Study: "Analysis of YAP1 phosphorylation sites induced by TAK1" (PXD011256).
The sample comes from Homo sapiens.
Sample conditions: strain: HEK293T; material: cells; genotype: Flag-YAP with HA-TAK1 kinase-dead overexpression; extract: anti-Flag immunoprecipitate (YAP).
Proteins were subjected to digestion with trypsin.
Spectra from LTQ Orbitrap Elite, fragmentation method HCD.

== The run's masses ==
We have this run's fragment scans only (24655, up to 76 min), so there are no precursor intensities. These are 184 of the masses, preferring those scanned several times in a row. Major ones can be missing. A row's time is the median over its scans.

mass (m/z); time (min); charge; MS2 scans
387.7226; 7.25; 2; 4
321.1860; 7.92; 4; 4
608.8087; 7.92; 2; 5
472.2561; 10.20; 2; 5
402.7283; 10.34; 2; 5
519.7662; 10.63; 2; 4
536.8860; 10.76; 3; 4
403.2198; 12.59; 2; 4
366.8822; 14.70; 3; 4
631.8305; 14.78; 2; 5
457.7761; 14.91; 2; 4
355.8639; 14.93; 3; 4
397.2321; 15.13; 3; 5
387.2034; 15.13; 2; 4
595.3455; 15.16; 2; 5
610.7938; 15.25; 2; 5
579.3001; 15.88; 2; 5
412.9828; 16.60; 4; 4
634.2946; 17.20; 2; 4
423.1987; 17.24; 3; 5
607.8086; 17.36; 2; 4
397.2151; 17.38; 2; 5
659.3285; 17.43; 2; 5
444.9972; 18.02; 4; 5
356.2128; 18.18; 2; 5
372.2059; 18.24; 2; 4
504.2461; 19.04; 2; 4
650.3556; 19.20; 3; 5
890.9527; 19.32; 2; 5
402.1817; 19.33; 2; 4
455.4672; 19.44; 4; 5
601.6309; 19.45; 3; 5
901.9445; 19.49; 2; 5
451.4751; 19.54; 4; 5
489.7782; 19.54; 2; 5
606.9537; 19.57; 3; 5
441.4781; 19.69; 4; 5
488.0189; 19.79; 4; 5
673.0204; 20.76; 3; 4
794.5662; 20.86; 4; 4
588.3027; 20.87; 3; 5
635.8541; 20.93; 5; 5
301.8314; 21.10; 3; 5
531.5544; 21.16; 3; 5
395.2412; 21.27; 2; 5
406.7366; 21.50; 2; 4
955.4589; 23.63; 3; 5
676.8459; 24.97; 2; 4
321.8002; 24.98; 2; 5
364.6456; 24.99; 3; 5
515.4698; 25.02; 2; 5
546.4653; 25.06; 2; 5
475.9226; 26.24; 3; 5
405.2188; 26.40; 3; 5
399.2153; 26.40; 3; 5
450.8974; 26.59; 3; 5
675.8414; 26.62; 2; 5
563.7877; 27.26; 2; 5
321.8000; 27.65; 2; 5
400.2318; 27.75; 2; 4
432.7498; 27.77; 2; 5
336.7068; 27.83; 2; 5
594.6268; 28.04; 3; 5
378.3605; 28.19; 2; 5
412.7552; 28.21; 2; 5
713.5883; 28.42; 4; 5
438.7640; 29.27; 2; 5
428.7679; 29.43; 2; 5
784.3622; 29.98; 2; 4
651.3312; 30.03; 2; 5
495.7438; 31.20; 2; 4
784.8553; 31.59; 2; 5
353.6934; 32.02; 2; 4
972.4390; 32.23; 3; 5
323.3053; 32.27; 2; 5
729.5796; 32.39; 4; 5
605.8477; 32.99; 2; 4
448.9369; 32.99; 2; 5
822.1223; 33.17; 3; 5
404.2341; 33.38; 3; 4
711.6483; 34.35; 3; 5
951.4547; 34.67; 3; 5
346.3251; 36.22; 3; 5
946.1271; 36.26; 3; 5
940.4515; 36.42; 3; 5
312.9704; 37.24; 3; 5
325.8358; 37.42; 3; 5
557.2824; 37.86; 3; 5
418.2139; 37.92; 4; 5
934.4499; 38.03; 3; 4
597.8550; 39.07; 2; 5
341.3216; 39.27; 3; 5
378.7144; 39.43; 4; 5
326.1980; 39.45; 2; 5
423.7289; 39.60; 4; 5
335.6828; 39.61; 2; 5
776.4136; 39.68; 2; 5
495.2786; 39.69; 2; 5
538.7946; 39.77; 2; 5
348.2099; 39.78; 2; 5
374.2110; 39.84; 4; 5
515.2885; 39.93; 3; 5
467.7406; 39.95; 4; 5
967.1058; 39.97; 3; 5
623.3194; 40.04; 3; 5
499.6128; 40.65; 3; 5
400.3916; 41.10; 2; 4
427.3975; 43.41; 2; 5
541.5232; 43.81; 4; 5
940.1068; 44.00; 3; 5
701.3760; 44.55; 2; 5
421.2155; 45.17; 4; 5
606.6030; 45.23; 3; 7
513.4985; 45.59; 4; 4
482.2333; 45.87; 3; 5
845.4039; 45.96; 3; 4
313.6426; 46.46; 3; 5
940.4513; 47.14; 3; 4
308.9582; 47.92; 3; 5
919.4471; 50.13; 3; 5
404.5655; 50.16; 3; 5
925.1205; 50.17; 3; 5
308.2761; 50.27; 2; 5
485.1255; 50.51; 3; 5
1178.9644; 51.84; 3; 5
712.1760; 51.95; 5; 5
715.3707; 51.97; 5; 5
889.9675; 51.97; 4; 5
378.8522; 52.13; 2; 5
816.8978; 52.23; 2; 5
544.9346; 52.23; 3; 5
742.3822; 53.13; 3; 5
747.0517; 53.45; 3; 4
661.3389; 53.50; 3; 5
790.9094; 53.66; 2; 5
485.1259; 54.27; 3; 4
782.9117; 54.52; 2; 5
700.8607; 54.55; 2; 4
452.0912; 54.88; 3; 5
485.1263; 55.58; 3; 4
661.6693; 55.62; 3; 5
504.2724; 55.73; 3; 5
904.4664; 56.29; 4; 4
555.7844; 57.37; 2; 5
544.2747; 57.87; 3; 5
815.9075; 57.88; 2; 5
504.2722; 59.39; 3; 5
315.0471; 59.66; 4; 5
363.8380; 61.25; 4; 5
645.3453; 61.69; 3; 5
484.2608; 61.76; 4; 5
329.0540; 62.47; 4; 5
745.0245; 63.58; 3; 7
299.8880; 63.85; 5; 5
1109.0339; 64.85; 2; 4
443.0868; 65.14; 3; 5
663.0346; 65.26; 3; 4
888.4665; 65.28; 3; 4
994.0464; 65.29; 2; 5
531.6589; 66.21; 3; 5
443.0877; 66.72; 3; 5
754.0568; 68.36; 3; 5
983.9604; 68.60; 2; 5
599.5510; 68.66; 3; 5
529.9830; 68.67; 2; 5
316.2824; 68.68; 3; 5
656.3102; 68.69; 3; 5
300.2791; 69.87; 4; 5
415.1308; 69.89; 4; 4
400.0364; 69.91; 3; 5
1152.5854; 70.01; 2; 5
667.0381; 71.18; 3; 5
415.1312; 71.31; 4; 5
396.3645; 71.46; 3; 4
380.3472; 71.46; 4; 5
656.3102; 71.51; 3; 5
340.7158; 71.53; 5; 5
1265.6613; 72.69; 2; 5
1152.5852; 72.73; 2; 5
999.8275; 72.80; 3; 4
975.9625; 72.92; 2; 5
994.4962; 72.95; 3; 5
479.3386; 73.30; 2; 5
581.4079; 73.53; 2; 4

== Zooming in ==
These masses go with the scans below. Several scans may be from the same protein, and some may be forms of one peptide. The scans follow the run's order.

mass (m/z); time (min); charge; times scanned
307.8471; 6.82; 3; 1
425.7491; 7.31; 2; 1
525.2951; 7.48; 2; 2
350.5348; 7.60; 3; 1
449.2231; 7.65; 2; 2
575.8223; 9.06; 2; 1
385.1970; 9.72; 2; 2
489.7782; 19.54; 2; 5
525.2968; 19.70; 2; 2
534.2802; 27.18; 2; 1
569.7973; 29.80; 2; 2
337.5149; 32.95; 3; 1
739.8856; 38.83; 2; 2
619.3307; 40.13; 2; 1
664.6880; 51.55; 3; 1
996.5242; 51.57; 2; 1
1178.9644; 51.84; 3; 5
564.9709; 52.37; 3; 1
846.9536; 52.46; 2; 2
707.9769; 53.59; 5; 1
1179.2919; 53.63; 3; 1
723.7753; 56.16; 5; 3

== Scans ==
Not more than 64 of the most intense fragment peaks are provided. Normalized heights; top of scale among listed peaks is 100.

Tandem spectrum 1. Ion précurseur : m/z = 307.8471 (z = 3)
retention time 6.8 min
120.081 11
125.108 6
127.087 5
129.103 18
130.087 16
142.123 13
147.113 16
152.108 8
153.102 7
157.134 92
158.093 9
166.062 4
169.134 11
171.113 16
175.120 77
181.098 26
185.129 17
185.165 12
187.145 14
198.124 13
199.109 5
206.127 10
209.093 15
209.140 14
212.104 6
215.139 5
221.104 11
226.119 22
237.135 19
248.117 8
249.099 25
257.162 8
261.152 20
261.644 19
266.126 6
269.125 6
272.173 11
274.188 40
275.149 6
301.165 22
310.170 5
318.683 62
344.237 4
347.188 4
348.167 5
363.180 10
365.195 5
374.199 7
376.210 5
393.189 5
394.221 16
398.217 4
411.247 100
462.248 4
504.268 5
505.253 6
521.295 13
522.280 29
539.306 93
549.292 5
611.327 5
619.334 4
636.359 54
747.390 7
Annotated peaks:
- y1, 175.120
- y2, 274.188
- y3, 411.247
- y3++, 206.127
- y4, 539.306
- y5, 636.359
- y5++, 318.683
- b2, 185.129
- y1-NH3, 158.093
- y2-NH3, 257.162
- y3-NH3, 394.221
- y4-H2O, 521.295
- y4-NH3, 522.280
- y4-NH3++, 261.644
- y5-NH3, 619.334
- y5-NH3++, 310.170
- a2, 157.134
- int. TP-CO, 171.113
- int. TP-H2O, 181.098
- int. LT-CO, 187.145
- int. PQ-CO, 198.124
- int. TP, 199.109
- int. HV-CO, 209.140
- int. LT, 215.139
- int. PQ, 226.119
- int. HV, 237.135
- int. QH, 266.126
- int. PQH, 363.180
- int. QHV, 365.195
- int. PQHV, 462.248
Interpretation: ALTPQHVR, 99%

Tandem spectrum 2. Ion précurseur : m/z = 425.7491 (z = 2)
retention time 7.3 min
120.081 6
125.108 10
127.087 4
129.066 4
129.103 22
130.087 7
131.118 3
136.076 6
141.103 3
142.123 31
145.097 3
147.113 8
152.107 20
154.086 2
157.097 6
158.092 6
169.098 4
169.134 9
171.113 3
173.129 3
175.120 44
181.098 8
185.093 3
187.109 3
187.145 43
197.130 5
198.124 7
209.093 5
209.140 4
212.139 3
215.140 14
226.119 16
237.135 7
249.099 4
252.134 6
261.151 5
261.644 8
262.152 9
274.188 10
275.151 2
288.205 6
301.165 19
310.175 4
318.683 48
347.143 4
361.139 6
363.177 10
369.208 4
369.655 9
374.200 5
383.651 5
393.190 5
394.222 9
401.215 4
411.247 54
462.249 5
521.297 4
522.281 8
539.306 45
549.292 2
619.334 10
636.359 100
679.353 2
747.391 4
Relative to scan 1, this peptide measures about 71.04 Da lighter. Recurring here: that scan's y1, y2, y3, y4, y5 and y5++.
Annotated peaks:
- y1, 175.120
- y2, 274.188
- y3, 411.247
- y4, 539.306
- y5, 636.359
- y5++, 318.683
- y6++, 369.208
- b2, 215.140
- y1-NH3, 158.092
- y3-NH3, 394.222
- y4-H2O, 521.297
- y4-NH3, 522.281
- y4-NH3++, 261.644
- y5-NH3, 619.334
- b2-H2O, 197.130
- a2, 187.145
- int. PQ-CO, 198.124
- int. HV-CO, 209.140
- int. PQ, 226.119
- int. HV, 237.135
- int. PQH, 363.177
- int. PQHV, 462.249
Interpretation: LTPQHVR, 99%

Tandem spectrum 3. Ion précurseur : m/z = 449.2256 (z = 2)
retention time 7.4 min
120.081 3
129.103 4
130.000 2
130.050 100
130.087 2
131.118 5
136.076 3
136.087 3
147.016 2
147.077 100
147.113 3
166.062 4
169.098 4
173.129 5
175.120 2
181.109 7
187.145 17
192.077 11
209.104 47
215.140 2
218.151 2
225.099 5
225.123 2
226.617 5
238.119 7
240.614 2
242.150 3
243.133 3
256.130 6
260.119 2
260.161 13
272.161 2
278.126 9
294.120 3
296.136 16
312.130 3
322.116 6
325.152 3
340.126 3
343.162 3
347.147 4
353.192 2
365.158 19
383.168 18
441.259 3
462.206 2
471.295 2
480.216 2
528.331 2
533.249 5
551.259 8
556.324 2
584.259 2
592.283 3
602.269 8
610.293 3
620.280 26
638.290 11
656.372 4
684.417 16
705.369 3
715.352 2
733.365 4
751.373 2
Annotated peaks:
- y1, 147.077
- y2, 260.161
- b2, 209.104
- b3, 296.136
- b4, 383.168
- b5, 480.216
- b5++, 240.614
- b6, 551.259
- b7, 638.290
- b8, 751.373
- y1-NH3, 130.050
- y2-H2O, 242.150
- y2-NH3, 243.133
- b3-H2O, 278.126
- b4-H2O, 365.158
- b5-H2O, 462.206
- b6-H2O, 533.249
- b7-H2O, 620.280
- b8-H2O, 733.365
- a2, 181.109
- a7, 610.293
- int. PA, 169.098
- int. HS, 225.099
- int. SPA-H2O, 238.119
- int. SPA, 256.130
- int. ASL, 272.161
- int. HSS-H2O, 294.120
- int. HSS, 312.130
- int. SSPA, 343.162
Interpretation: AHSSPASLQ, 99%

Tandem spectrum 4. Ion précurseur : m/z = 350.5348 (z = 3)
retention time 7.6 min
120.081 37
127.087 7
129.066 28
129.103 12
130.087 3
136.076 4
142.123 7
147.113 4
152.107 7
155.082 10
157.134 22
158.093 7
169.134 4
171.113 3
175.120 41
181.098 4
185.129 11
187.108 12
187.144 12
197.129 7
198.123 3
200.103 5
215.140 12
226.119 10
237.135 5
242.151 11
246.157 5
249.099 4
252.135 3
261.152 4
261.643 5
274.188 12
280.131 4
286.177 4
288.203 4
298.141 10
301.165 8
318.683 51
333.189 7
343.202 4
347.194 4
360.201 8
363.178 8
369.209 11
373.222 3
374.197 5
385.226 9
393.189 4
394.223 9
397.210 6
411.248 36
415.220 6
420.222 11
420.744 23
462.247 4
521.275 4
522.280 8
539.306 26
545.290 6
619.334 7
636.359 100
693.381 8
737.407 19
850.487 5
Relative to scan 1, the neutral mass is about 128.06 Da heavier. The peaks in common include scan 1's y1, y2, y3, y4, y5 and y5++.
Annotated peaks:
- y1, 175.120
- y2, 274.188
- y3, 411.248
- y4, 539.306
- y5, 636.359
- y5++, 318.683
- y6, 737.407
- y6++, 369.209
- y7, 850.487
- b2, 129.066
- b3, 200.103
- y1-NH3, 158.093
- y3-NH3, 394.223
- y4-NH3, 522.280
- y4-NH3++, 261.643
- y5-NH3, 619.334
- y6-H2O++, 360.201
- int. AL-CO, 157.134
- int. AL, 185.129
- int. LT-CO, 187.144
- int. LT-H2O, 197.129
- int. PQ-CO, 198.123
- int. LT, 215.140
- int. PQ, 226.119
- int. HV, 237.135
- int. GAL, 242.151
- int. ALT, 286.177
- int. PQH, 363.178
- int. PQHV, 462.247
Interpretation: AGALTPQHVR, 99%

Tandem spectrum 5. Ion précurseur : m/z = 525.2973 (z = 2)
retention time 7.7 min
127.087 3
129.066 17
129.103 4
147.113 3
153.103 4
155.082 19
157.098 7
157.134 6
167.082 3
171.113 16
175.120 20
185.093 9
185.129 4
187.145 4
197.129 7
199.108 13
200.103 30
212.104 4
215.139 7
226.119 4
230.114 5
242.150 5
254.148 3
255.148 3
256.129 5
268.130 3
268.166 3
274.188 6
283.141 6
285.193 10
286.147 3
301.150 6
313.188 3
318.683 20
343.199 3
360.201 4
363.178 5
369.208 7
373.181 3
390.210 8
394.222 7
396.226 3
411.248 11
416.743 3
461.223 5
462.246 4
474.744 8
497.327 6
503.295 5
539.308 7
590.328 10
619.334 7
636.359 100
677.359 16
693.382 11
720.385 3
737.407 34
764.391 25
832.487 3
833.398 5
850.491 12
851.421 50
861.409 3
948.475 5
The same neutral mass as scan 4, at another charge and at about the same time. Recurring here: scan 4's y2, y3, y4, y5, y5++, y6, y6++ and y7.
Annotated peaks:
- y1, 175.120
- y2, 274.188
- y3, 411.248
- y4, 539.308
- y5, 636.359
- y5++, 318.683
- y6, 737.407
- y6++, 369.208
- y7, 850.491
- b2, 129.066
- b3, 200.103
- b4, 313.188
- y3-NH3, 394.222
- y5-NH3, 619.334
- y6-NH3, 720.385
- y6-H2O++, 360.201
- y7-H2O, 832.487
- y7-H2O++, 416.743
- b5-H2O, 396.226
- a4, 285.193
- int. AL-CO, 157.134
- int. TP-CO, 171.113
- int. AL, 185.129
- int. LT-CO, 187.145
- int. LT-H2O, 197.129
- int. TP, 199.108
- int. LT, 215.139
- int. PQ, 226.119
- int. GAL, 242.150
- int. GALT, 343.199
- int. PQH, 363.178
- int. PQHV, 462.246
Interpretation: AGALTPQHVR, 99%

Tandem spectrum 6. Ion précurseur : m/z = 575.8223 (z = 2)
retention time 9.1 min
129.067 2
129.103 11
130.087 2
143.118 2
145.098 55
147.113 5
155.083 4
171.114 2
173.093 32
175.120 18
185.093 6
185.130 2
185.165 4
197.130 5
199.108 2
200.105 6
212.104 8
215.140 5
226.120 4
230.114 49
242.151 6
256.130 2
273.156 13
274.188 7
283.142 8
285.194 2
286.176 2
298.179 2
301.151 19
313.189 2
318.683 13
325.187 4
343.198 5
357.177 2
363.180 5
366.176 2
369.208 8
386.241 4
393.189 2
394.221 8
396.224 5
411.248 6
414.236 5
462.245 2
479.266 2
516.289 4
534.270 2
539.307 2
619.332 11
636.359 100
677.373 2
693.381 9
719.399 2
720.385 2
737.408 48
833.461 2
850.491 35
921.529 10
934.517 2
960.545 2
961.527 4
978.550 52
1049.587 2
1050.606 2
Compared with scan 4, the neutral mass is about 101.05 Da heavier. Recurring here: scan 4's y2, y3, y4, y5, y5++, y6, y6++ and y7. Moved by the same mass: that scan's b2 to 230.114 (b3 here), b3 to 301.151 (b4 here).
Annotated peaks:
- y1, 175.120
- y2, 274.188
- y3, 411.248
- y4, 539.307
- y5, 636.359
- y5++, 318.683
- y6, 737.408
- y6++, 369.208
- y7, 850.491
- y8, 921.529
- y9, 978.550
- y10, 1049.587
- b2, 173.093
- b3, 230.114
- b4, 301.151
- b5, 414.236
- y3-NH3, 394.221
- y5-NH3, 619.332
- y6-H2O, 719.399
- y6-NH3, 720.385
- y7-NH3, 833.461
- y9-H2O, 960.545
- y9-NH3, 961.527
- y10-H2O++, 516.289
- b2-H2O, 155.083
- b3-H2O, 212.104
- b4-H2O, 283.142
- b5-H2O, 396.224
- a2, 145.098
- a4, 273.156
- a5, 386.241
- int. AG, 129.067
- int. TP-CO, 171.114
- int. AL, 185.130
- int. LT-H2O, 197.130
- int. TP, 199.108
- int. AGA, 200.105
- int. LT, 215.140
- int. PQ, 226.120
- int. GAL, 242.151
- int. ALT, 286.176
- int. AGAL, 313.189
- int. GALT, 343.198
- int. PQH, 363.180
- int. PQHV, 462.245
Interpretation: TAGALTPQHVR, 99%

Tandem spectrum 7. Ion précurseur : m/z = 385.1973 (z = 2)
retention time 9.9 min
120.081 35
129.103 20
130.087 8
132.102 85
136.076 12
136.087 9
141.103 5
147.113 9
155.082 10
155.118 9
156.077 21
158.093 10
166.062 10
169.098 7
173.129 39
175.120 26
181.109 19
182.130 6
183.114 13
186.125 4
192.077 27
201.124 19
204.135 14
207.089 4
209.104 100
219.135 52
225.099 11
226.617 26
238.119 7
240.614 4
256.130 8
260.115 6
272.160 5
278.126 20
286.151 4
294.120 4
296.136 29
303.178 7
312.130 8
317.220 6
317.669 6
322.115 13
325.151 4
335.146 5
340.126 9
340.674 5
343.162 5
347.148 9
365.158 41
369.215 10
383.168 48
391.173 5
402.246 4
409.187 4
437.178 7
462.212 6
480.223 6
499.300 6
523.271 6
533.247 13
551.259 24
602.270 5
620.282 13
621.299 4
Against scan 3, the neutral mass is about 128.06 Da lighter. Shared peaks include that scan's b2, b3, b4, b5, b5++ and b6. Shifted by that mass: scan 3's y2 to 132.102 (y1 here).
Annotated peaks:
- y1, 132.102
- y2, 219.135
- b2, 209.104
- b3, 296.136
- b4, 383.168
- b5, 480.223
- b5++, 240.614
- b6, 551.259
- y2-H2O, 201.124
- y3-H2O, 272.160
- y4-H2O, 369.215
- y7-H2O++, 340.674
- b3-H2O, 278.126
- b4-H2O, 365.158
- b5-H2O, 462.212
- b6-H2O, 533.247
- b7-H2O, 620.282
- a2, 181.109
- int. PA-CO, 141.103
- int. PA, 169.098
- int. HS-H2O, 207.089
- int. HS, 225.099
- int. SPA-H2O, 238.119
- int. SPA, 256.130
- int. HSS-H2O, 294.120
- int. HSS, 312.130
- int. SSPA, 343.162
- int. HSSP, 409.187
Interpretation: AHSSPASL, 99%

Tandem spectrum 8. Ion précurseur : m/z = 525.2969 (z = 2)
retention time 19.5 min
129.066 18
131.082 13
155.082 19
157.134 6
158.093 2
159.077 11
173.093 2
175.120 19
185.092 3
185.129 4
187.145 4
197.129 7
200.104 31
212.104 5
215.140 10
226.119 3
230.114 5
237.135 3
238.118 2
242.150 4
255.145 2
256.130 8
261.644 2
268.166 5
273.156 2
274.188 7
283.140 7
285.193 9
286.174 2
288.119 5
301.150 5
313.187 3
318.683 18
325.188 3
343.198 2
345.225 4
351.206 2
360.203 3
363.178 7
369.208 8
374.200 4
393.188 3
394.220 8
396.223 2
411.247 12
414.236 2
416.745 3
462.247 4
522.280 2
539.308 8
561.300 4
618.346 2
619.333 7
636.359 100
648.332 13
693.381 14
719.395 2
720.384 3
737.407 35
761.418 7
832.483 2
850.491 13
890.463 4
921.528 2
Same precursor as scan 5, but 12 min later. Shared peaks include that scan's y2, y3, y4, y5, y5++, y6, y6++ and y7.
Annotated peaks:
- y1, 175.120
- y2, 274.188
- y3, 411.247
- y4, 539.308
- y5, 636.359
- y5++, 318.683
- y6, 737.407
- y6++, 369.208
- y7, 850.491
- y8, 921.528
- b2, 129.066
- b3, 200.104
- b4, 313.187
- b5, 414.236
- y1-NH3, 158.093
- y3-NH3, 394.220
- y4-NH3, 522.280
- y5-NH3, 619.333
- y6-H2O, 719.395
- y6-NH3, 720.384
- y6-H2O++, 360.203
- y7-H2O, 832.483
- y7-H2O++, 416.745
- b5-H2O, 396.223
- a4, 285.193
- int. AL-CO, 157.134
- int. AL, 185.129
- int. LT-CO, 187.145
- int. LT-H2O, 197.129
- int. LT, 215.140
- int. PQ, 226.119
- int. HV, 237.135
- int. GAL, 242.150
- int. ALT-H2O, 268.166
- int. ALT, 286.174
- int. GALT, 343.198
- int. PQH, 363.178
- int. PQHV, 462.247
Interpretation: AGALTPQHVR, 99%

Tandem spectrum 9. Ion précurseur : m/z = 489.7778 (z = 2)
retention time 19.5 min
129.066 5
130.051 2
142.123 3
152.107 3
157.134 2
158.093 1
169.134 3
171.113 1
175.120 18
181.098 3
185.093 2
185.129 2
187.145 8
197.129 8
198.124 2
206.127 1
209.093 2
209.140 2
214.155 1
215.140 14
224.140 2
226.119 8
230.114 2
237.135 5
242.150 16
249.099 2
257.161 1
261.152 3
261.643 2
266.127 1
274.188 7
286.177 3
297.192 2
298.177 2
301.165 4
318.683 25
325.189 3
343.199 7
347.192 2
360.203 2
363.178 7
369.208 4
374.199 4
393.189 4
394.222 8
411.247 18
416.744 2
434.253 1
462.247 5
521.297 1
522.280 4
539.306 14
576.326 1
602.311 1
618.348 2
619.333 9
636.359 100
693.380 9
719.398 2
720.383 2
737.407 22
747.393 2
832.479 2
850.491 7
Relative to scan 1, this peptide measures about 57.02 Da heavier. Recurring here: scan 1's y1, y2, y3, y4, y5 and y5++. Shifted by that mass: scan 1's b2 to 242.150 (b3 here).
Annotated peaks:
- y1, 175.120
- y2, 274.188
- y3, 411.247
- y4, 539.306
- y5, 636.359
- y5++, 318.683
- y6, 737.407
- y6++, 369.208
- y7, 850.491
- b2, 129.066
- b3, 242.150
- b4, 343.199
- y1-NH3, 158.093
- y2-NH3, 257.161
- y3-NH3, 394.222
- y4-H2O, 521.297
- y4-NH3, 522.280
- y4-NH3++, 261.643
- y5-NH3, 619.333
- y6-H2O, 719.398
- y6-NH3, 720.383
- y6-H2O++, 360.203
- y7-H2O, 832.479
- y7-H2O++, 416.744
- b3-H2O, 224.140
- b4-H2O, 325.189
- a3, 214.155
- int. AL-CO, 157.134
- int. AL, 185.129
- int. LT-CO, 187.145
- int. LT-H2O, 197.129
- int. PQ-CO, 198.124
- int. HV-CO, 209.140
- int. LT, 215.140
- int. PQ, 226.119
- int. HV, 237.135
- int. QH, 266.127
- int. ALT, 286.177
- int. PQH, 363.178
- int. PQHV, 462.247
Interpretation: GALTPQHVR, 99%

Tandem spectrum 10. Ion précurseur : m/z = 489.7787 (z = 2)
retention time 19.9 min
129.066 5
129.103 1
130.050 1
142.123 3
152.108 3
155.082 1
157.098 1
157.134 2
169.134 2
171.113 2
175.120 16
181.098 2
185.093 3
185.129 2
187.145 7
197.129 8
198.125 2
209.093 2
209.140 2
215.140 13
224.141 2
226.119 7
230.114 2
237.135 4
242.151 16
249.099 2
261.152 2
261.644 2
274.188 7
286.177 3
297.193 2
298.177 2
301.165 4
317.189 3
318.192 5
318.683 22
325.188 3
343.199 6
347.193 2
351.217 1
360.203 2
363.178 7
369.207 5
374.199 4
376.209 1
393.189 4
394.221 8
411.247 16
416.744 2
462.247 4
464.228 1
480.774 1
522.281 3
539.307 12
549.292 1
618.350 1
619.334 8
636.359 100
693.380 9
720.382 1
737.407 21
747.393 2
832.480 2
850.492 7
Same precursor as scan 9 and at about the same time. The peaks in common include scan 9's y2, y3, y4, y5, y5++, y6, y6++ and y7.
Annotated peaks:
- y1, 175.120
- y2, 274.188
- y3, 411.247
- y4, 539.307
- y5, 636.359
- y5++, 318.683
- y6, 737.407
- y6++, 369.207
- y7, 850.492
- b2, 129.066
- b3, 242.151
- b4, 343.199
- y3-NH3, 394.221
- y4-NH3, 522.281
- y4-NH3++, 261.644
- y5-NH3, 619.334
- y6-NH3, 720.382
- y6-H2O++, 360.203
- y7-H2O, 832.480
- y7-H2O++, 416.744
- b3-H2O, 224.141
- b4-H2O, 325.188
- precursor-H2O++, 480.774
- int. AL-CO, 157.134
- int. AL, 185.129
- int. LT-CO, 187.145
- int. LT-H2O, 197.129
- int. PQ-CO, 198.125
- int. HV-CO, 209.140
- int. LT, 215.140
- int. PQ, 226.119
- int. HV, 237.135
- int. ALT, 286.177
- int. PQH, 363.178
- int. PQHV, 462.247
- int. TPQH, 464.228
Interpretation: GALTPQHVR, 99%

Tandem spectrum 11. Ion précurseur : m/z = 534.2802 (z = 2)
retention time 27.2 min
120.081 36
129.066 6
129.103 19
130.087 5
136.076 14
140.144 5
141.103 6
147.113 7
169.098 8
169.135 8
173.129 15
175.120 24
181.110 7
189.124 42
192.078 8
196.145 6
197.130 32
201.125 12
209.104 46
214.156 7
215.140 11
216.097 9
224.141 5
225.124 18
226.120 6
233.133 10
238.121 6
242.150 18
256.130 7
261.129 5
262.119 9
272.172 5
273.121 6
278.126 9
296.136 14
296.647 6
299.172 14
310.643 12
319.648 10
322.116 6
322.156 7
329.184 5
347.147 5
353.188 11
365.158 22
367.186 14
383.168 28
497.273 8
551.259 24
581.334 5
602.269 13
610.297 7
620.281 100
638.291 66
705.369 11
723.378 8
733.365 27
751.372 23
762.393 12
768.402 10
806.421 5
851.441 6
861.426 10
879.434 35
Relative to scan 3, the neutral mass is about 170.11 Da heavier. Recurring here: that scan's b2, b3, b4, b6, b7 and b8.
Annotated peaks:
- y2, 189.124
- b2, 209.104
- b3, 296.136
- b4, 383.168
- b6, 551.259
- b7, 638.291
- b7++, 319.648
- b8, 751.372
- b9, 879.434
- y3-H2O, 299.172
- b3-H2O, 278.126
- b4-H2O, 365.158
- b7-H2O, 620.281
- b7-H2O++, 310.643
- b8-H2O, 733.365
- b8-H2O++, 367.186
- b9-H2O, 861.426
- a2, 181.110
- a7, 610.297
- a8, 723.378
- a9, 851.441
- int. PA-CO, 141.103
- int. PA, 169.098
- int. SL-CO, 173.129
- int. SL, 201.125
- int. LQ-CO, 214.156
- int. SPA-H2O, 238.121
- int. LQ, 242.150
- int. SPA, 256.130
- int. SLQ, 329.184
- int. PASLQ, 497.273
Interpretation: AHSSPASLQLG, 99%

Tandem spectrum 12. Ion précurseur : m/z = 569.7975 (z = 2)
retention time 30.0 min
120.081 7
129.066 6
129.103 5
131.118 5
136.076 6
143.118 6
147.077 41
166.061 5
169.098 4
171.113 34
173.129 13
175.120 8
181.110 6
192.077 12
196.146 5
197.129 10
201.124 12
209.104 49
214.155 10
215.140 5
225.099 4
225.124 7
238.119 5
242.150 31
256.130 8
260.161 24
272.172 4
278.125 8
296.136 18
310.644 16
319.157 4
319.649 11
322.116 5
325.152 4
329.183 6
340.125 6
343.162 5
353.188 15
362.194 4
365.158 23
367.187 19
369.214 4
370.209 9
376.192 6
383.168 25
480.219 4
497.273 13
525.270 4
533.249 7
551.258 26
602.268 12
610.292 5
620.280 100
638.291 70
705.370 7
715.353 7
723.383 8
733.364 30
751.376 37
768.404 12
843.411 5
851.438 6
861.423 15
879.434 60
Against scan 11, the neutral mass is about 71.03 Da heavier. The peaks in common include scan 11's b2, b3, b4, b6, b7, b7++, b8 and b9. Shifted by that mass: that scan's y2 to 260.161 (y3 here).
Annotated peaks:
- y2, 147.077
- y3, 260.161
- b2, 209.104
- b3, 296.136
- b4, 383.168
- b5, 480.219
- b6, 551.258
- b7, 638.291
- b7++, 319.649
- b8, 751.376
- b8++, 376.192
- b9, 879.434
- b11++, 525.270
- y2-H2O, 129.066
- y3-H2O, 242.150
- y4-H2O, 370.209
- b3-H2O, 278.125
- b4-H2O, 365.158
- b6-H2O, 533.249
- b7-H2O, 620.280
- b7-H2O++, 310.644
- b8-H2O, 733.364
- b8-H2O++, 367.187
- b9-H2O, 861.423
- a2, 181.110
- a7, 610.292
- a8, 723.383
- a9, 851.438
- int. LG-CO, 143.118
- int. PA, 169.098
- int. LG, 171.113
- int. SL-CO, 173.129
- int. SL, 201.124
- int. HS, 225.099
- int. SPA-H2O, 238.119
- int. SPA, 256.130
- int. SLQ, 329.183
- int. SSPA, 343.162
- int. PASL, 369.214
- int. PASLQ, 497.273
Interpretation: AHSSPASLQLGA, 99%

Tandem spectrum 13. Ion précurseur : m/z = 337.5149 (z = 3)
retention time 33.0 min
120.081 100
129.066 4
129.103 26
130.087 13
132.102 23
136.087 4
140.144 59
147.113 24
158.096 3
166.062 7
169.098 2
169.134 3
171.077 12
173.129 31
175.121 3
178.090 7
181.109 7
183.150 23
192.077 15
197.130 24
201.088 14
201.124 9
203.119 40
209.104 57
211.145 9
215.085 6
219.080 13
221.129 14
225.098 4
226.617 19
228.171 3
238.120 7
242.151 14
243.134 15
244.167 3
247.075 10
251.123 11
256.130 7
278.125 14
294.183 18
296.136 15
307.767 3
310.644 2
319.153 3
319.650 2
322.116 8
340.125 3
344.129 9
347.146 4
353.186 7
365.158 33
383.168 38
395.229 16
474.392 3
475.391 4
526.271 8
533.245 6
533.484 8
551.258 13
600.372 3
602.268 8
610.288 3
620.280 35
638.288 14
Compared with scan 11, this peptide measures about 57.02 Da lighter. Recurring here: scan 11's b2, b3, b4, b6, b7 and b7++. Moved by the same mass: scan 11's y2 to 132.102 (y1 here).
Annotated peaks:
- y1, 132.102
- b2, 209.104
- b3, 296.136
- b4, 383.168
- b6, 551.258
- b7, 638.288
- b7++, 319.650
- y2-H2O, 242.151
- y2-NH3, 243.134
- b3-H2O, 278.125
- b4-H2O, 365.158
- b6-H2O, 533.245
- b7-H2O, 620.280
- b7-H2O++, 310.644
- a2, 181.109
- int. SPA-H2O, 238.120
- int. SPA, 256.130
Interpretation: AHSSPASLQL, 99%

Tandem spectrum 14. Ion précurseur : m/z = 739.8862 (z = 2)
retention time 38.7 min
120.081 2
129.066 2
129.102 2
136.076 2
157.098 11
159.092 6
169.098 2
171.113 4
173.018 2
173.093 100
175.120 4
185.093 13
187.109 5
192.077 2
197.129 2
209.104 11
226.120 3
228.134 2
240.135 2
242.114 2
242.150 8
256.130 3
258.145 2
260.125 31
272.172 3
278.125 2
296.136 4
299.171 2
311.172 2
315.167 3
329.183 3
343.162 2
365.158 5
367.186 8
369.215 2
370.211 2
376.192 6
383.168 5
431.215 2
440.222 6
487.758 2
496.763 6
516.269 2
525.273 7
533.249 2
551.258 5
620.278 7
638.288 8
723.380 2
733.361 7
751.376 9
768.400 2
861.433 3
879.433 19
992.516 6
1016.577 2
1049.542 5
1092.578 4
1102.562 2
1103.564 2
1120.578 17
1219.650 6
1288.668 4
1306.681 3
Relative to scan 12, this peptide measures about 340.18 Da heavier. Shared peaks include that scan's b3, b4, b6, b7, b8, b8++, b9 and b11++.
Annotated peaks:
- y2, 173.093
- y3, 260.125
- b2, 209.104
- b3, 296.136
- b4, 383.168
- b6, 551.258
- b7, 638.288
- b8, 751.376
- b8++, 376.192
- b9, 879.433
- b9++, 440.222
- b10, 992.516
- b10++, 496.763
- b11, 1049.542
- b11++, 525.273
- b12, 1120.578
- b13, 1219.650
- b14, 1306.681
- y3-H2O, 242.114
- b3-H2O, 278.125
- b4-H2O, 365.158
- b6-H2O, 533.249
- b7-H2O, 620.278
- b8-H2O, 733.361
- b8-H2O++, 367.186
- b9-H2O++, 431.215
- b10-H2O++, 487.758
- b11-H2O++, 516.269
- b12-H2O, 1102.562
- b14-H2O, 1288.668
- a8, 723.380
- a12, 1092.578
- int. GA, 129.066
- int. SP-CO, 157.098
- int. PA, 169.098
- int. LG, 171.113
- int. SP, 185.093
- int. VS, 187.109
- int. GAV, 228.134
- int. AVS-H2O, 240.135
- int. LQ, 242.150
- int. SPA, 256.130
- int. AVS, 258.145
- int. QLG, 299.171
- int. SLQ-H2O, 311.172
- int. GAVS, 315.167
- int. SLQ, 329.183
- int. SSPA, 343.162
- int. PASL, 369.215
- int. QLGA, 370.211
- b12-H2O iso1, 1103.564
Interpretation: AHSSPASLQLGAVSPG, 99%

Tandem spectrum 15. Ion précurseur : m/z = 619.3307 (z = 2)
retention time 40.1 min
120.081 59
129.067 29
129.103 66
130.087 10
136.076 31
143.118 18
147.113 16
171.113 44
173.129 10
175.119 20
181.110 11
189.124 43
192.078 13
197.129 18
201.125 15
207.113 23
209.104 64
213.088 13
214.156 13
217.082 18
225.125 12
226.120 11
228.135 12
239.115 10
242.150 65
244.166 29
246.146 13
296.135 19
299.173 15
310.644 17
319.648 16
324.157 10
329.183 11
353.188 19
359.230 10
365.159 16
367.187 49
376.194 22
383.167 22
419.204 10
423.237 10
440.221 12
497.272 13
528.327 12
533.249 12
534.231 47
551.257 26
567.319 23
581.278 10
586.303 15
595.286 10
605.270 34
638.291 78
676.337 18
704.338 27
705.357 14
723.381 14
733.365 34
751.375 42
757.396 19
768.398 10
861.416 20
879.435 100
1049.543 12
Against scan 12, the neutral mass is about 99.07 Da heavier. The peaks in common include scan 12's b3, b4, b6, b7, b7++, b8, b8++ and b9. Shifted by that mass: that scan's y2 to 246.146 (y3 here), y3 to 359.230 (y4 here).
Annotated peaks:
- y2, 189.124
- y3, 246.146
- y4, 359.230
- b2, 209.104
- b3, 296.135
- b4, 383.167
- b6, 551.257
- b7, 638.291
- b7++, 319.648
- b8, 751.375
- b8++, 376.194
- b9, 879.435
- b9++, 440.221
- b11, 1049.543
- y2-H2O, 171.113
- y3-H2O, 228.135
- b4-H2O, 365.159
- b6-H2O, 533.249
- b7-H2O++, 310.644
- b8-H2O, 733.365
- b8-H2O++, 367.187
- b9-H2O, 861.416
- a2, 181.110
- a8, 723.381
- int. GA, 129.067
- int. SL-CO, 173.129
- int. SL, 201.125
- int. LQ-CO, 214.156
- int. LQ, 242.150
- int. QLG, 299.173
- int. SLQ, 329.183
- int. PASLQ, 497.272
Interpretation: AHSSPASLQLGAV, 99%

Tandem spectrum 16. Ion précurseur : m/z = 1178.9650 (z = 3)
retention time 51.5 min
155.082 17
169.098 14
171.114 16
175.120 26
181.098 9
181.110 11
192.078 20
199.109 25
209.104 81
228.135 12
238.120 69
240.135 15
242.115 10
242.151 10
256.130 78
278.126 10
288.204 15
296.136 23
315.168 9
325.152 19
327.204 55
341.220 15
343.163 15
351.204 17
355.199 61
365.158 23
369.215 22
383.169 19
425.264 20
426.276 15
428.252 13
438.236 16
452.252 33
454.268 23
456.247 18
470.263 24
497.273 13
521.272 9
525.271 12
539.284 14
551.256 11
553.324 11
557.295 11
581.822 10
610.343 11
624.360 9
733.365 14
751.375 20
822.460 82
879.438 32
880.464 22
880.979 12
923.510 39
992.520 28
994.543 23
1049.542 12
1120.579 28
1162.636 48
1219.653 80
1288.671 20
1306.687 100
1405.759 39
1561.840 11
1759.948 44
Compared with scan 14, this peptide measures about 2056.12 Da heavier. Recurring here: that scan's b8, b9, b10, b11, b11++, b12, b13 and b14.
Annotated peaks:
- y1, 175.120
- y2, 288.204
- y3, 425.264
- y4, 553.324
- y5, 624.360
- y7, 822.460
- y8, 923.510
- y9, 994.543
- y11, 1162.636
- y11++, 581.822
- y14, 1405.759
- y16, 1561.840
- y18, 1759.948
- b2, 209.104
- b3, 296.136
- b4, 383.169
- b6, 551.256
- b8, 751.375
- b9, 879.438
- b10, 992.520
- b11, 1049.542
- b11++, 525.271
- b12, 1120.579
- b13, 1219.653
- b14, 1306.687
- b3-H2O, 278.126
- b4-H2O, 365.158
- b8-H2O, 733.365
- b14-H2O, 1288.671
- a2, 181.110
- int. PG, 155.082
- int. PA, 169.098
- int. LG, 171.114
- int. TP-H2O, 181.098
- int. TP, 199.109
- int. GAV, 228.135
- int. SPA-H2O, 238.120
- int. PAA, 240.135
- int. SPG, 242.115
- int. LQ, 242.151
- int. SPA, 256.130
- int. GAVS, 315.168
- int. LGAV, 341.220
- int. SSPA, 343.163
- int. AVSP, 355.199
- int. PASL, 369.215
- int. PAATP, 438.236
- int. PTGVV, 454.268
- int. PGTLT, 470.263
- int. PASLQ, 497.273
- int. PAATPT, 539.284
Interpretation: AHSSPASLQLGAVSPGTLTPTGVVSGPAATPTAQHLR, 98%

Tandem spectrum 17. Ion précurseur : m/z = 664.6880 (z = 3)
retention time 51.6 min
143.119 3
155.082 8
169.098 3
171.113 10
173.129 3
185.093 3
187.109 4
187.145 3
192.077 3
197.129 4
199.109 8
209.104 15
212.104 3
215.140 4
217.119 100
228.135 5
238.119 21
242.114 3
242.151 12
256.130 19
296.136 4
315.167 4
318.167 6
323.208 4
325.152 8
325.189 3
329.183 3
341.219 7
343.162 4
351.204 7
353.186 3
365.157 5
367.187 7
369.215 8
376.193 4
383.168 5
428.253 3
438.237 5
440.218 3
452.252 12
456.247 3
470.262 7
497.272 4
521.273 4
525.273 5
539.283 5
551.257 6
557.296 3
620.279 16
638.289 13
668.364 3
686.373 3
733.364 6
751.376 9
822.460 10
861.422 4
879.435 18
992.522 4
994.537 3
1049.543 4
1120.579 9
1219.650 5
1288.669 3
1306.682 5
Against scan 14, this peptide measures about 513.28 Da heavier. Recurring here: scan 14's b9, b9++, b10, b11, b11++, b12, b13 and b14. Shifted by that mass: scan 14's y2 to 686.373 (y7 here).
Annotated peaks:
- y2, 217.119
- y3, 318.167
- y7, 686.373
- b2, 209.104
- b3, 296.136
- b4, 383.168
- b6, 551.257
- b7, 638.289
- b8, 751.376
- b8++, 376.193
- b9, 879.435
- b9++, 440.218
- b10, 992.522
- b11, 1049.543
- b11++, 525.273
- b12, 1120.579
- b13, 1219.650
- b14, 1306.682
- y2-H2O, 199.109
- y7-H2O, 668.364
- b4-H2O, 365.157
- b7-H2O, 620.279
- b8-H2O, 733.364
- b8-H2O++, 367.187
- b9-H2O, 861.422
- b14-H2O, 1288.669
- int. LG-CO, 143.119
- int. PG, 155.082
- int. PA, 169.098
- int. LG, 171.113
- int. SP, 185.093
- int. VS, 187.109
- int. TL-CO, 187.145
- int. TL-H2O, 197.129
- int. TL, 215.140
- int. GAV, 228.135
- int. SPA-H2O, 238.119
- int. SPG, 242.114
- int. LQ, 242.151
- int. SPA, 256.130
- int. GAVS, 315.167
- int. SLQ, 329.183
- int. LGAV, 341.219
- int. SSPA, 343.162
- int. PASL, 369.215
- int. PGTLT, 470.262
- int. PASLQ, 497.272
Interpretation: AHSSPASLQLGAVSPGTLTPT, 99%

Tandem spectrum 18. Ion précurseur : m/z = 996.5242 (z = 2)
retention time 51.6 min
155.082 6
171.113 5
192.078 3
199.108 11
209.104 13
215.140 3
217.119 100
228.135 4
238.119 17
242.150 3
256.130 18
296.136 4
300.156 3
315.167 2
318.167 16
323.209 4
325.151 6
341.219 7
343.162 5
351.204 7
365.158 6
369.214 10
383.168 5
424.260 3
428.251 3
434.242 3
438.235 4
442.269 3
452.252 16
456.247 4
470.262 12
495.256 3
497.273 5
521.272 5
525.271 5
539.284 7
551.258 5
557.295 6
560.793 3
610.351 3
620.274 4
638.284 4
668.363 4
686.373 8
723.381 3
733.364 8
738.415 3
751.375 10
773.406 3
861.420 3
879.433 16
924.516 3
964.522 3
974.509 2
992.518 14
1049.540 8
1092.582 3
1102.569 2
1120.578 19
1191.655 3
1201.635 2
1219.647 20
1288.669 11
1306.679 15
Same neutral mass as scan 17, in a different charge state and at about the same time. The peaks in common include scan 17's b11, b11++, b12, b13, b14, y2, y3 and y7.
Annotated peaks:
- y2, 217.119
- y3, 318.167
- y7, 686.373
- y8, 773.406
- b2, 209.104
- b3, 296.136
- b4, 383.168
- b6, 551.258
- b7, 638.284
- b8, 751.375
- b9, 879.433
- b10, 992.518
- b11, 1049.540
- b11++, 525.271
- b12, 1120.578
- b12++, 560.793
- b13, 1219.647
- b14, 1306.679
- y2-H2O, 199.108
- y3-H2O, 300.156
- y7-H2O, 668.363
- b4-H2O, 365.158
- b7-H2O, 620.274
- b8-H2O, 733.364
- b9-H2O, 861.420
- b10-H2O, 974.509
- b12-H2O, 1102.569
- b13-H2O, 1201.635
- b14-H2O, 1288.669
- a8, 723.381
- a10, 964.522
- a12, 1092.582
- a13, 1191.655
- int. PG, 155.082
- int. LG, 171.113
- int. TL, 215.140
- int. GAV, 228.135
- int. SPA-H2O, 238.119
- int. LQ, 242.150
- int. SPA, 256.130
- int. GAVS, 315.167
- int. LGAV, 341.219
- int. SSPA, 343.162
- int. PASL, 369.214
- int. SLQL, 442.269
- int. PGTLT, 470.262
- int. PASLQ, 497.273
Interpretation: AHSSPASLQLGAVSPGTLTPT, 99%

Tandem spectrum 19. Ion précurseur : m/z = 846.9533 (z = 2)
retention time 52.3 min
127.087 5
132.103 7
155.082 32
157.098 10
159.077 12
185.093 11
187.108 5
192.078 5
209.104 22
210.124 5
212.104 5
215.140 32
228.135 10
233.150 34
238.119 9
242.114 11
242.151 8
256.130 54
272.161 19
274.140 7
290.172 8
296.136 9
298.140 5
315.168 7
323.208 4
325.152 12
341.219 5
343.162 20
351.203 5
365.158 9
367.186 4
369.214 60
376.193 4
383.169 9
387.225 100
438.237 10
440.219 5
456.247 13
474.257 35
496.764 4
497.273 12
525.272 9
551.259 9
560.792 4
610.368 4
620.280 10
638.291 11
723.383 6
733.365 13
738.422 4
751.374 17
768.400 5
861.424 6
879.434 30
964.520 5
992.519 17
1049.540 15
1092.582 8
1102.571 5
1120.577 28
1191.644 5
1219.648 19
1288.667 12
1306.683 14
Relative to scan 14, this peptide measures about 214.13 Da heavier. The peaks in common include that scan's b9++, b10, b10++, b11, b11++, b12, b13 and b14. Moved by the same mass: scan 14's y2 to 387.225 (y4 here), y3 to 474.257 (y5 here).
Annotated peaks:
- y1, 132.103
- y2, 233.150
- y3, 290.172
- y4, 387.225
- y5, 474.257
- b2, 209.104
- b3, 296.136
- b4, 383.169
- b6, 551.259
- b7, 638.291
- b8, 751.374
- b9, 879.434
- b9++, 440.219
- b10, 992.519
- b10++, 496.764
- b11, 1049.540
- b11++, 525.272
- b12, 1120.577
- b12++, 560.792
- b13, 1219.648
- b14, 1306.683
- y2-H2O, 215.140
- y3-H2O, 272.161
- y4-H2O, 369.214
- y5-H2O, 456.247
- b4-H2O, 365.158
- b7-H2O, 620.280
- b8-H2O, 733.365
- b9-H2O, 861.424
- b12-H2O, 1102.571
- b14-H2O, 1288.667
- a8, 723.383
- a10, 964.520
- a12, 1092.582
- a13, 1191.644
- int. PG-CO, 127.087
- int. PG, 155.082
- int. SP-CO, 157.098
- int. AS, 159.077
- int. SP, 185.093
- int. VS, 187.108
- int. GAV, 228.135
- int. SPA-H2O, 238.119
- int. SPG, 242.114
- int. LQ, 242.151
- int. SPA, 256.130
- int. GAVS, 315.168
- int. LGAV, 341.219
- int. SSPA, 343.162
- int. PASLQ, 497.273
Interpretation: AHSSPASLQLGAVSPGTL, 99%

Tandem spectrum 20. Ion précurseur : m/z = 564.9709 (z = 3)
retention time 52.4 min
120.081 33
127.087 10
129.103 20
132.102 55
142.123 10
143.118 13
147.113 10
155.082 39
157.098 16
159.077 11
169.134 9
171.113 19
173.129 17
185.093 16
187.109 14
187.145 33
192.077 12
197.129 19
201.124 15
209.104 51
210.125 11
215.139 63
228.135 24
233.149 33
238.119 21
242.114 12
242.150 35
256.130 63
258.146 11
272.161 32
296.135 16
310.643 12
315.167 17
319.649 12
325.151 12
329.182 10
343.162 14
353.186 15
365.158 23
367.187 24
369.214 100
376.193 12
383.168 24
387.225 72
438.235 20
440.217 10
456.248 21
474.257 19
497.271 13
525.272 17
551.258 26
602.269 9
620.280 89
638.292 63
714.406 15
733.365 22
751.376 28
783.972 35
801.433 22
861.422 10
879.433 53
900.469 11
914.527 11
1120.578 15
The same neutral mass as scan 19, at another charge and at about the same time. Recurring here: that scan's b9, b9++, b11++, b12, y1, y2, y4 and y5.
Annotated peaks:
- y1, 132.102
- y2, 233.149
- y4, 387.225
- y5, 474.257
- b2, 209.104
- b3, 296.135
- b4, 383.168
- b6, 551.258
- b7, 638.292
- b7++, 319.649
- b8, 751.376
- b8++, 376.193
- b9, 879.433
- b9++, 440.217
- b11++, 525.272
- b12, 1120.578
- y2-H2O, 215.139
- y3-H2O, 272.161
- y4-H2O, 369.214
- y5-H2O, 456.248
- b4-H2O, 365.158
- b7-H2O, 620.280
- b7-H2O++, 310.643
- b8-H2O, 733.365
- b8-H2O++, 367.187
- b9-H2O, 861.422
- int. PG-CO, 127.087
- int. LG-CO, 143.118
- int. PG, 155.082
- int. SP-CO, 157.098
- int. AS, 159.077
- int. LG, 171.113
- int. SL-CO, 173.129
- int. SP, 185.093
- int. VS, 187.109
- int. SL, 201.124
- int. GAV, 228.135
- int. SPA-H2O, 238.119
- int. SPG, 242.114
- int. LQ, 242.150
- int. SPA, 256.130
- int. AVS, 258.146
- int. GAVS, 315.167
- int. SLQ, 329.182
- int. SSPA, 343.162
- int. PASLQ, 497.271
Interpretation: AHSSPASLQLGAVSPGTL, 99%

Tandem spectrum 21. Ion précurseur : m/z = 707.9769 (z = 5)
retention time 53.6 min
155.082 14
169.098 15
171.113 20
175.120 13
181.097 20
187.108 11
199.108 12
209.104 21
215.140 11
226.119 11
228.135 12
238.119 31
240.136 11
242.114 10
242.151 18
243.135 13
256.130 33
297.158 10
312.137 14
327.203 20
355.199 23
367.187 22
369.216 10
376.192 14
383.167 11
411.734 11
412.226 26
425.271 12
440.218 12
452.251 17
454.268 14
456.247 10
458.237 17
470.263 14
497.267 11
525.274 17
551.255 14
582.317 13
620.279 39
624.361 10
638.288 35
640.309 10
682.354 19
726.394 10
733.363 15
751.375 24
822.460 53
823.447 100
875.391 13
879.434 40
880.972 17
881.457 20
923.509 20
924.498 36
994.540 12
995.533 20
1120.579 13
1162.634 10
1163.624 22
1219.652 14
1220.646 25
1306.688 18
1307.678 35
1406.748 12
Against scan 16, the neutral mass is about 0.97 Da heavier. Recurring here: that scan's b6, b8, b9, b11++, b12, b13, b14 and y1. Moved by the same mass, divided by the ion's charge: that scan's y7 to 823.447, y8 to 924.498, y9 to 995.533, y11 to 1163.624, y11++ to 582.317.
Annotated peaks:
- y1, 175.120
- y6, 726.394
- y7, 823.447
- y7++, 412.226
- y8, 924.498
- y9, 995.533
- y11, 1163.624
- y11++, 582.317
- y12, 1220.646
- y13, 1307.678
- y14, 1406.748
- y18++, 880.972
- b2, 209.104
- b4, 383.167
- b6, 551.255
- b7, 638.288
- b8, 751.375
- b8++, 376.192
- b9, 879.434
- b9++, 440.218
- b11++, 525.274
- b12, 1120.579
- b13, 1219.652
- b14, 1306.688
- b7-H2O, 620.279
- b8-H2O, 733.363
- b8-H2O++, 367.187
- int. PG, 155.082
- int. PA, 169.098
- int. LG, 171.113
- int. TP-H2O, 181.097
- int. VS, 187.108
- int. TP, 199.108
- int. TL, 215.140
- int. GPA, 226.119
- int. GAV, 228.135
- int. SPA-H2O, 238.119
- int. PAA, 240.136
- int. SPG, 242.114
- int. LQ, 242.151
- int. SPA, 256.130
- int. GPAA, 297.158
- int. AVSP, 355.199
- int. PASL, 369.216
- int. PTGVV, 454.268
- int. PGTLT, 470.263
Interpretation: AHSSPASLQLGAVSPGTLTPTGVVSGPAATPTAQ(+0.98)HLR, 65%

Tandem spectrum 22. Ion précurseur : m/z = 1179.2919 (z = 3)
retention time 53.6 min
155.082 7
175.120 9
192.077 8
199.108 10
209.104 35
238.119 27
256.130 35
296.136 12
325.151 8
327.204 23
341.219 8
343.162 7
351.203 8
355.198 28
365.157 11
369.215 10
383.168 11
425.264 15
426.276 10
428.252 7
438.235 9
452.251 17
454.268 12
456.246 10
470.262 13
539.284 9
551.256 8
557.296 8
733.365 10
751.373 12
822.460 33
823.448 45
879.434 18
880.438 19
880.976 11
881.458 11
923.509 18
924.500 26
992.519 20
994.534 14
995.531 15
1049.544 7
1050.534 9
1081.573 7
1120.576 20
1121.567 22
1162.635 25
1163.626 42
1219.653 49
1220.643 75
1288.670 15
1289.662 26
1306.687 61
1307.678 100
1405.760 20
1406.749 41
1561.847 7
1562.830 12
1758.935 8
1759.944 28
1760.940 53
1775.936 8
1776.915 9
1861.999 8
Against scan 16, the neutral mass is about 0.98 Da heavier. The peaks in common include that scan's b9, b10, b11, b12, b13, b14, y1 and y3. Shifted by that mass: that scan's y7 to 823.448, y8 to 924.500, y9 to 995.531, y11 to 1163.626, y14 to 1406.749.
Annotated peaks:
- y1, 175.120
- y3, 425.264
- y7, 823.448
- y8, 924.500
- y9, 995.531
- y11, 1163.626
- y12, 1220.643
- y13, 1307.678
- y14, 1406.749
- y16, 1562.830
- y18, 1760.940
- y18++, 880.976
- y19, 1861.999
- b2, 209.104
- b3, 296.136
- b4, 383.168
- b6, 551.256
- b8, 751.373
- b9, 879.434
- b10, 992.519
- b11, 1049.544
- b12, 1120.576
- b13, 1219.653
- b14, 1306.687
- b19, 1775.936
- b31++, 1405.760
- b4-H2O, 365.157
- b8-H2O, 733.365
- b14-H2O, 1288.670
- b14-NH3, 1289.662
- b19-NH3, 1758.935
- int. PG, 155.082
- int. TP, 199.108
- int. SPA-H2O, 238.119
- int. SPA, 256.130
- int. LGAV, 341.219
- int. SSPA, 343.162
- int. AVSP, 355.198
- int. PASL, 369.215
- int. PAATP, 438.235
- int. PTGVV, 454.268
- int. PGTLT, 470.262
- int. PAATPT, 539.284
- b9 iso1, 880.438
Interpretation: AHSSPASLQLGAVSPGTLTPTGVVSGPAATPTAQ(+0.98)HLR, 90%

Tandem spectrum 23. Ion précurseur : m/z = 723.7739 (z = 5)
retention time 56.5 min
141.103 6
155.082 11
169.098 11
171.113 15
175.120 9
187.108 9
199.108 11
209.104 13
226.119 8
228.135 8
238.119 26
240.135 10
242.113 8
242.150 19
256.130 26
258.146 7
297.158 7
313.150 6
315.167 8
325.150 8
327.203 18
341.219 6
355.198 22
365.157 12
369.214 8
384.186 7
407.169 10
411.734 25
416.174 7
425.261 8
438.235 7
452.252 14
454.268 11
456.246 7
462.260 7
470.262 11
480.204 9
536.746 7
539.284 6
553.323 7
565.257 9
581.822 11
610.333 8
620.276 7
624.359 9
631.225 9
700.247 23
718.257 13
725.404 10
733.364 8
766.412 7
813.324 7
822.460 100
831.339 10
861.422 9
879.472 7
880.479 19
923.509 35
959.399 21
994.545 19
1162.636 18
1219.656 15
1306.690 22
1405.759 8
Against scan 16, the neutral mass is about 79.96 Da heavier. The peaks in common include that scan's y4, y5, y7, y8, y9, y11, y11++ and y14. Shifted by that mass, divided by the ion's charge: that scan's b6 to 631.225, b8 to 831.339, b9 to 959.399, b11++ to 565.257.
Annotated peaks:
- y1, 175.120
- y3, 425.261
- y4, 553.323
- y5, 624.359
- y6, 725.404
- y7, 822.460
- y7++, 411.734
- y8, 923.509
- y8++, 462.260
- y9, 994.545
- y11, 1162.636
- y11++, 581.822
- y12, 1219.656
- y12++, 610.333
- y13, 1306.690
- y14, 1405.759
- y18++, 880.479
- b2, 209.104
- b6, 631.225
- b7, 718.257
- b8, 831.339
- b8++, 416.174
- b9, 959.399
- b9++, 480.204
- b10++, 536.746
- b11++, 565.257
- b4-H3PO4, 365.157
- b7-H3PO4, 620.276
- b7-H2O, 700.247
- b8-H3PO4, 733.364
- b8-H2O, 813.324
- b8-H2O++, 407.169
- b9-H3PO4, 861.422
- b19-H3PO4++, 879.472
- int. PA-CO, 141.103
- int. PG, 155.082
- int. PA, 169.098
- int. LG, 171.113
- int. VS, 187.108
- int. TP, 199.108
- int. GPA, 226.119
- int. GAV, 228.135
- int. PAS-H2O, 238.119
- int. PAA, 240.135
- int. SPG, 242.113
- int. LQ, 242.150
- int. PAS, 256.130
- int. AVS, 258.146
- int. GPAA, 297.158
- int. SGPA, 313.150
- int. GAVS, 315.167
- int. LGAV, 341.219
- int. AVSP, 355.198
- int. PASL, 369.214
- int. PAATP, 438.235
- int. PTGVV, 454.268
- int. PGTLT, 470.262
- int. PAATPT, 539.284
Interpretation: AHSS(+79.97)PASLQLGAVSPGTLTPTGVVSGPAATPTAQHLR, 75% or AHS(+79.97)SPASLQLGAVSPGTLTPTGVVSGPAATPTAQHLR, 20%

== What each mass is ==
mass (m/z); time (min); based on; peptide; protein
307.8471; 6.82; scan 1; ALTPQHVR; YAP1
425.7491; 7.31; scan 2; LTPQHVR; YAP1
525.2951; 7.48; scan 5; AGALTPQHVR; YAP1
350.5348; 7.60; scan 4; AGALTPQHVR; YAP1
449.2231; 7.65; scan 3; AHSSPASLQ; YAP1
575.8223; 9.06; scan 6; TAGALTPQHVR; YAP1
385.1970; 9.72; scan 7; AHSSPASL; YAP1
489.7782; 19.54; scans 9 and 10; GALTPQHVR; YAP1
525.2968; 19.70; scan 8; AGALTPQHVR; YAP1
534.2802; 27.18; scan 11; AHSSPASLQLG; YAP1
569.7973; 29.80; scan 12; AHSSPASLQLGA; YAP1
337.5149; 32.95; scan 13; AHSSPASLQL; YAP1
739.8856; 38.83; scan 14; AHSSPASLQLGAVSPG; YAP1
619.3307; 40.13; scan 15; AHSSPASLQLGAV; YAP1
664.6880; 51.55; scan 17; AHSSPASLQLGAVSPGTLTPT; YAP1
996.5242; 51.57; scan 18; AHSSPASLQLGAVSPGTLTPT; YAP1
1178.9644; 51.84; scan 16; AHSSPASLQLGAVSPGTLTPTGVVSGPAATPTAQHLR; YAP1
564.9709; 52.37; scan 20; AHSSPASLQLGAVSPGTL; YAP1
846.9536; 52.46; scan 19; AHSSPASLQLGAVSPGTL; YAP1
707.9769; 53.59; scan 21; AHSSPASLQLGAVSPGTLTPTGVVSGPAATPTAQ(+0.98)HLR (uncertain); YAP1, if the peptide is right
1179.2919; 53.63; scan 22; AHSSPASLQLGAVSPGTLTPTGVVSGPAATPTAQ(+0.98)HLR; YAP1
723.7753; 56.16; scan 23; AHSS(+79.97)PASLQLGAVSPGTLTPTGVVSGPAATPTAQHLR (site uncertain); YAP1

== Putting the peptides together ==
- Scans 1, 2, 3, 4, 5, 6, 7, 8, 9, 10, 11, 12, 13, 14, 15, 16, 17, 18, 19, 20, 22 and 23: 15 peptides of Transcriptional coactivator YAP1 (YAP1, P46937). These scans cover residues 114-161 of its 504 residues. Scan 21 may belong here too.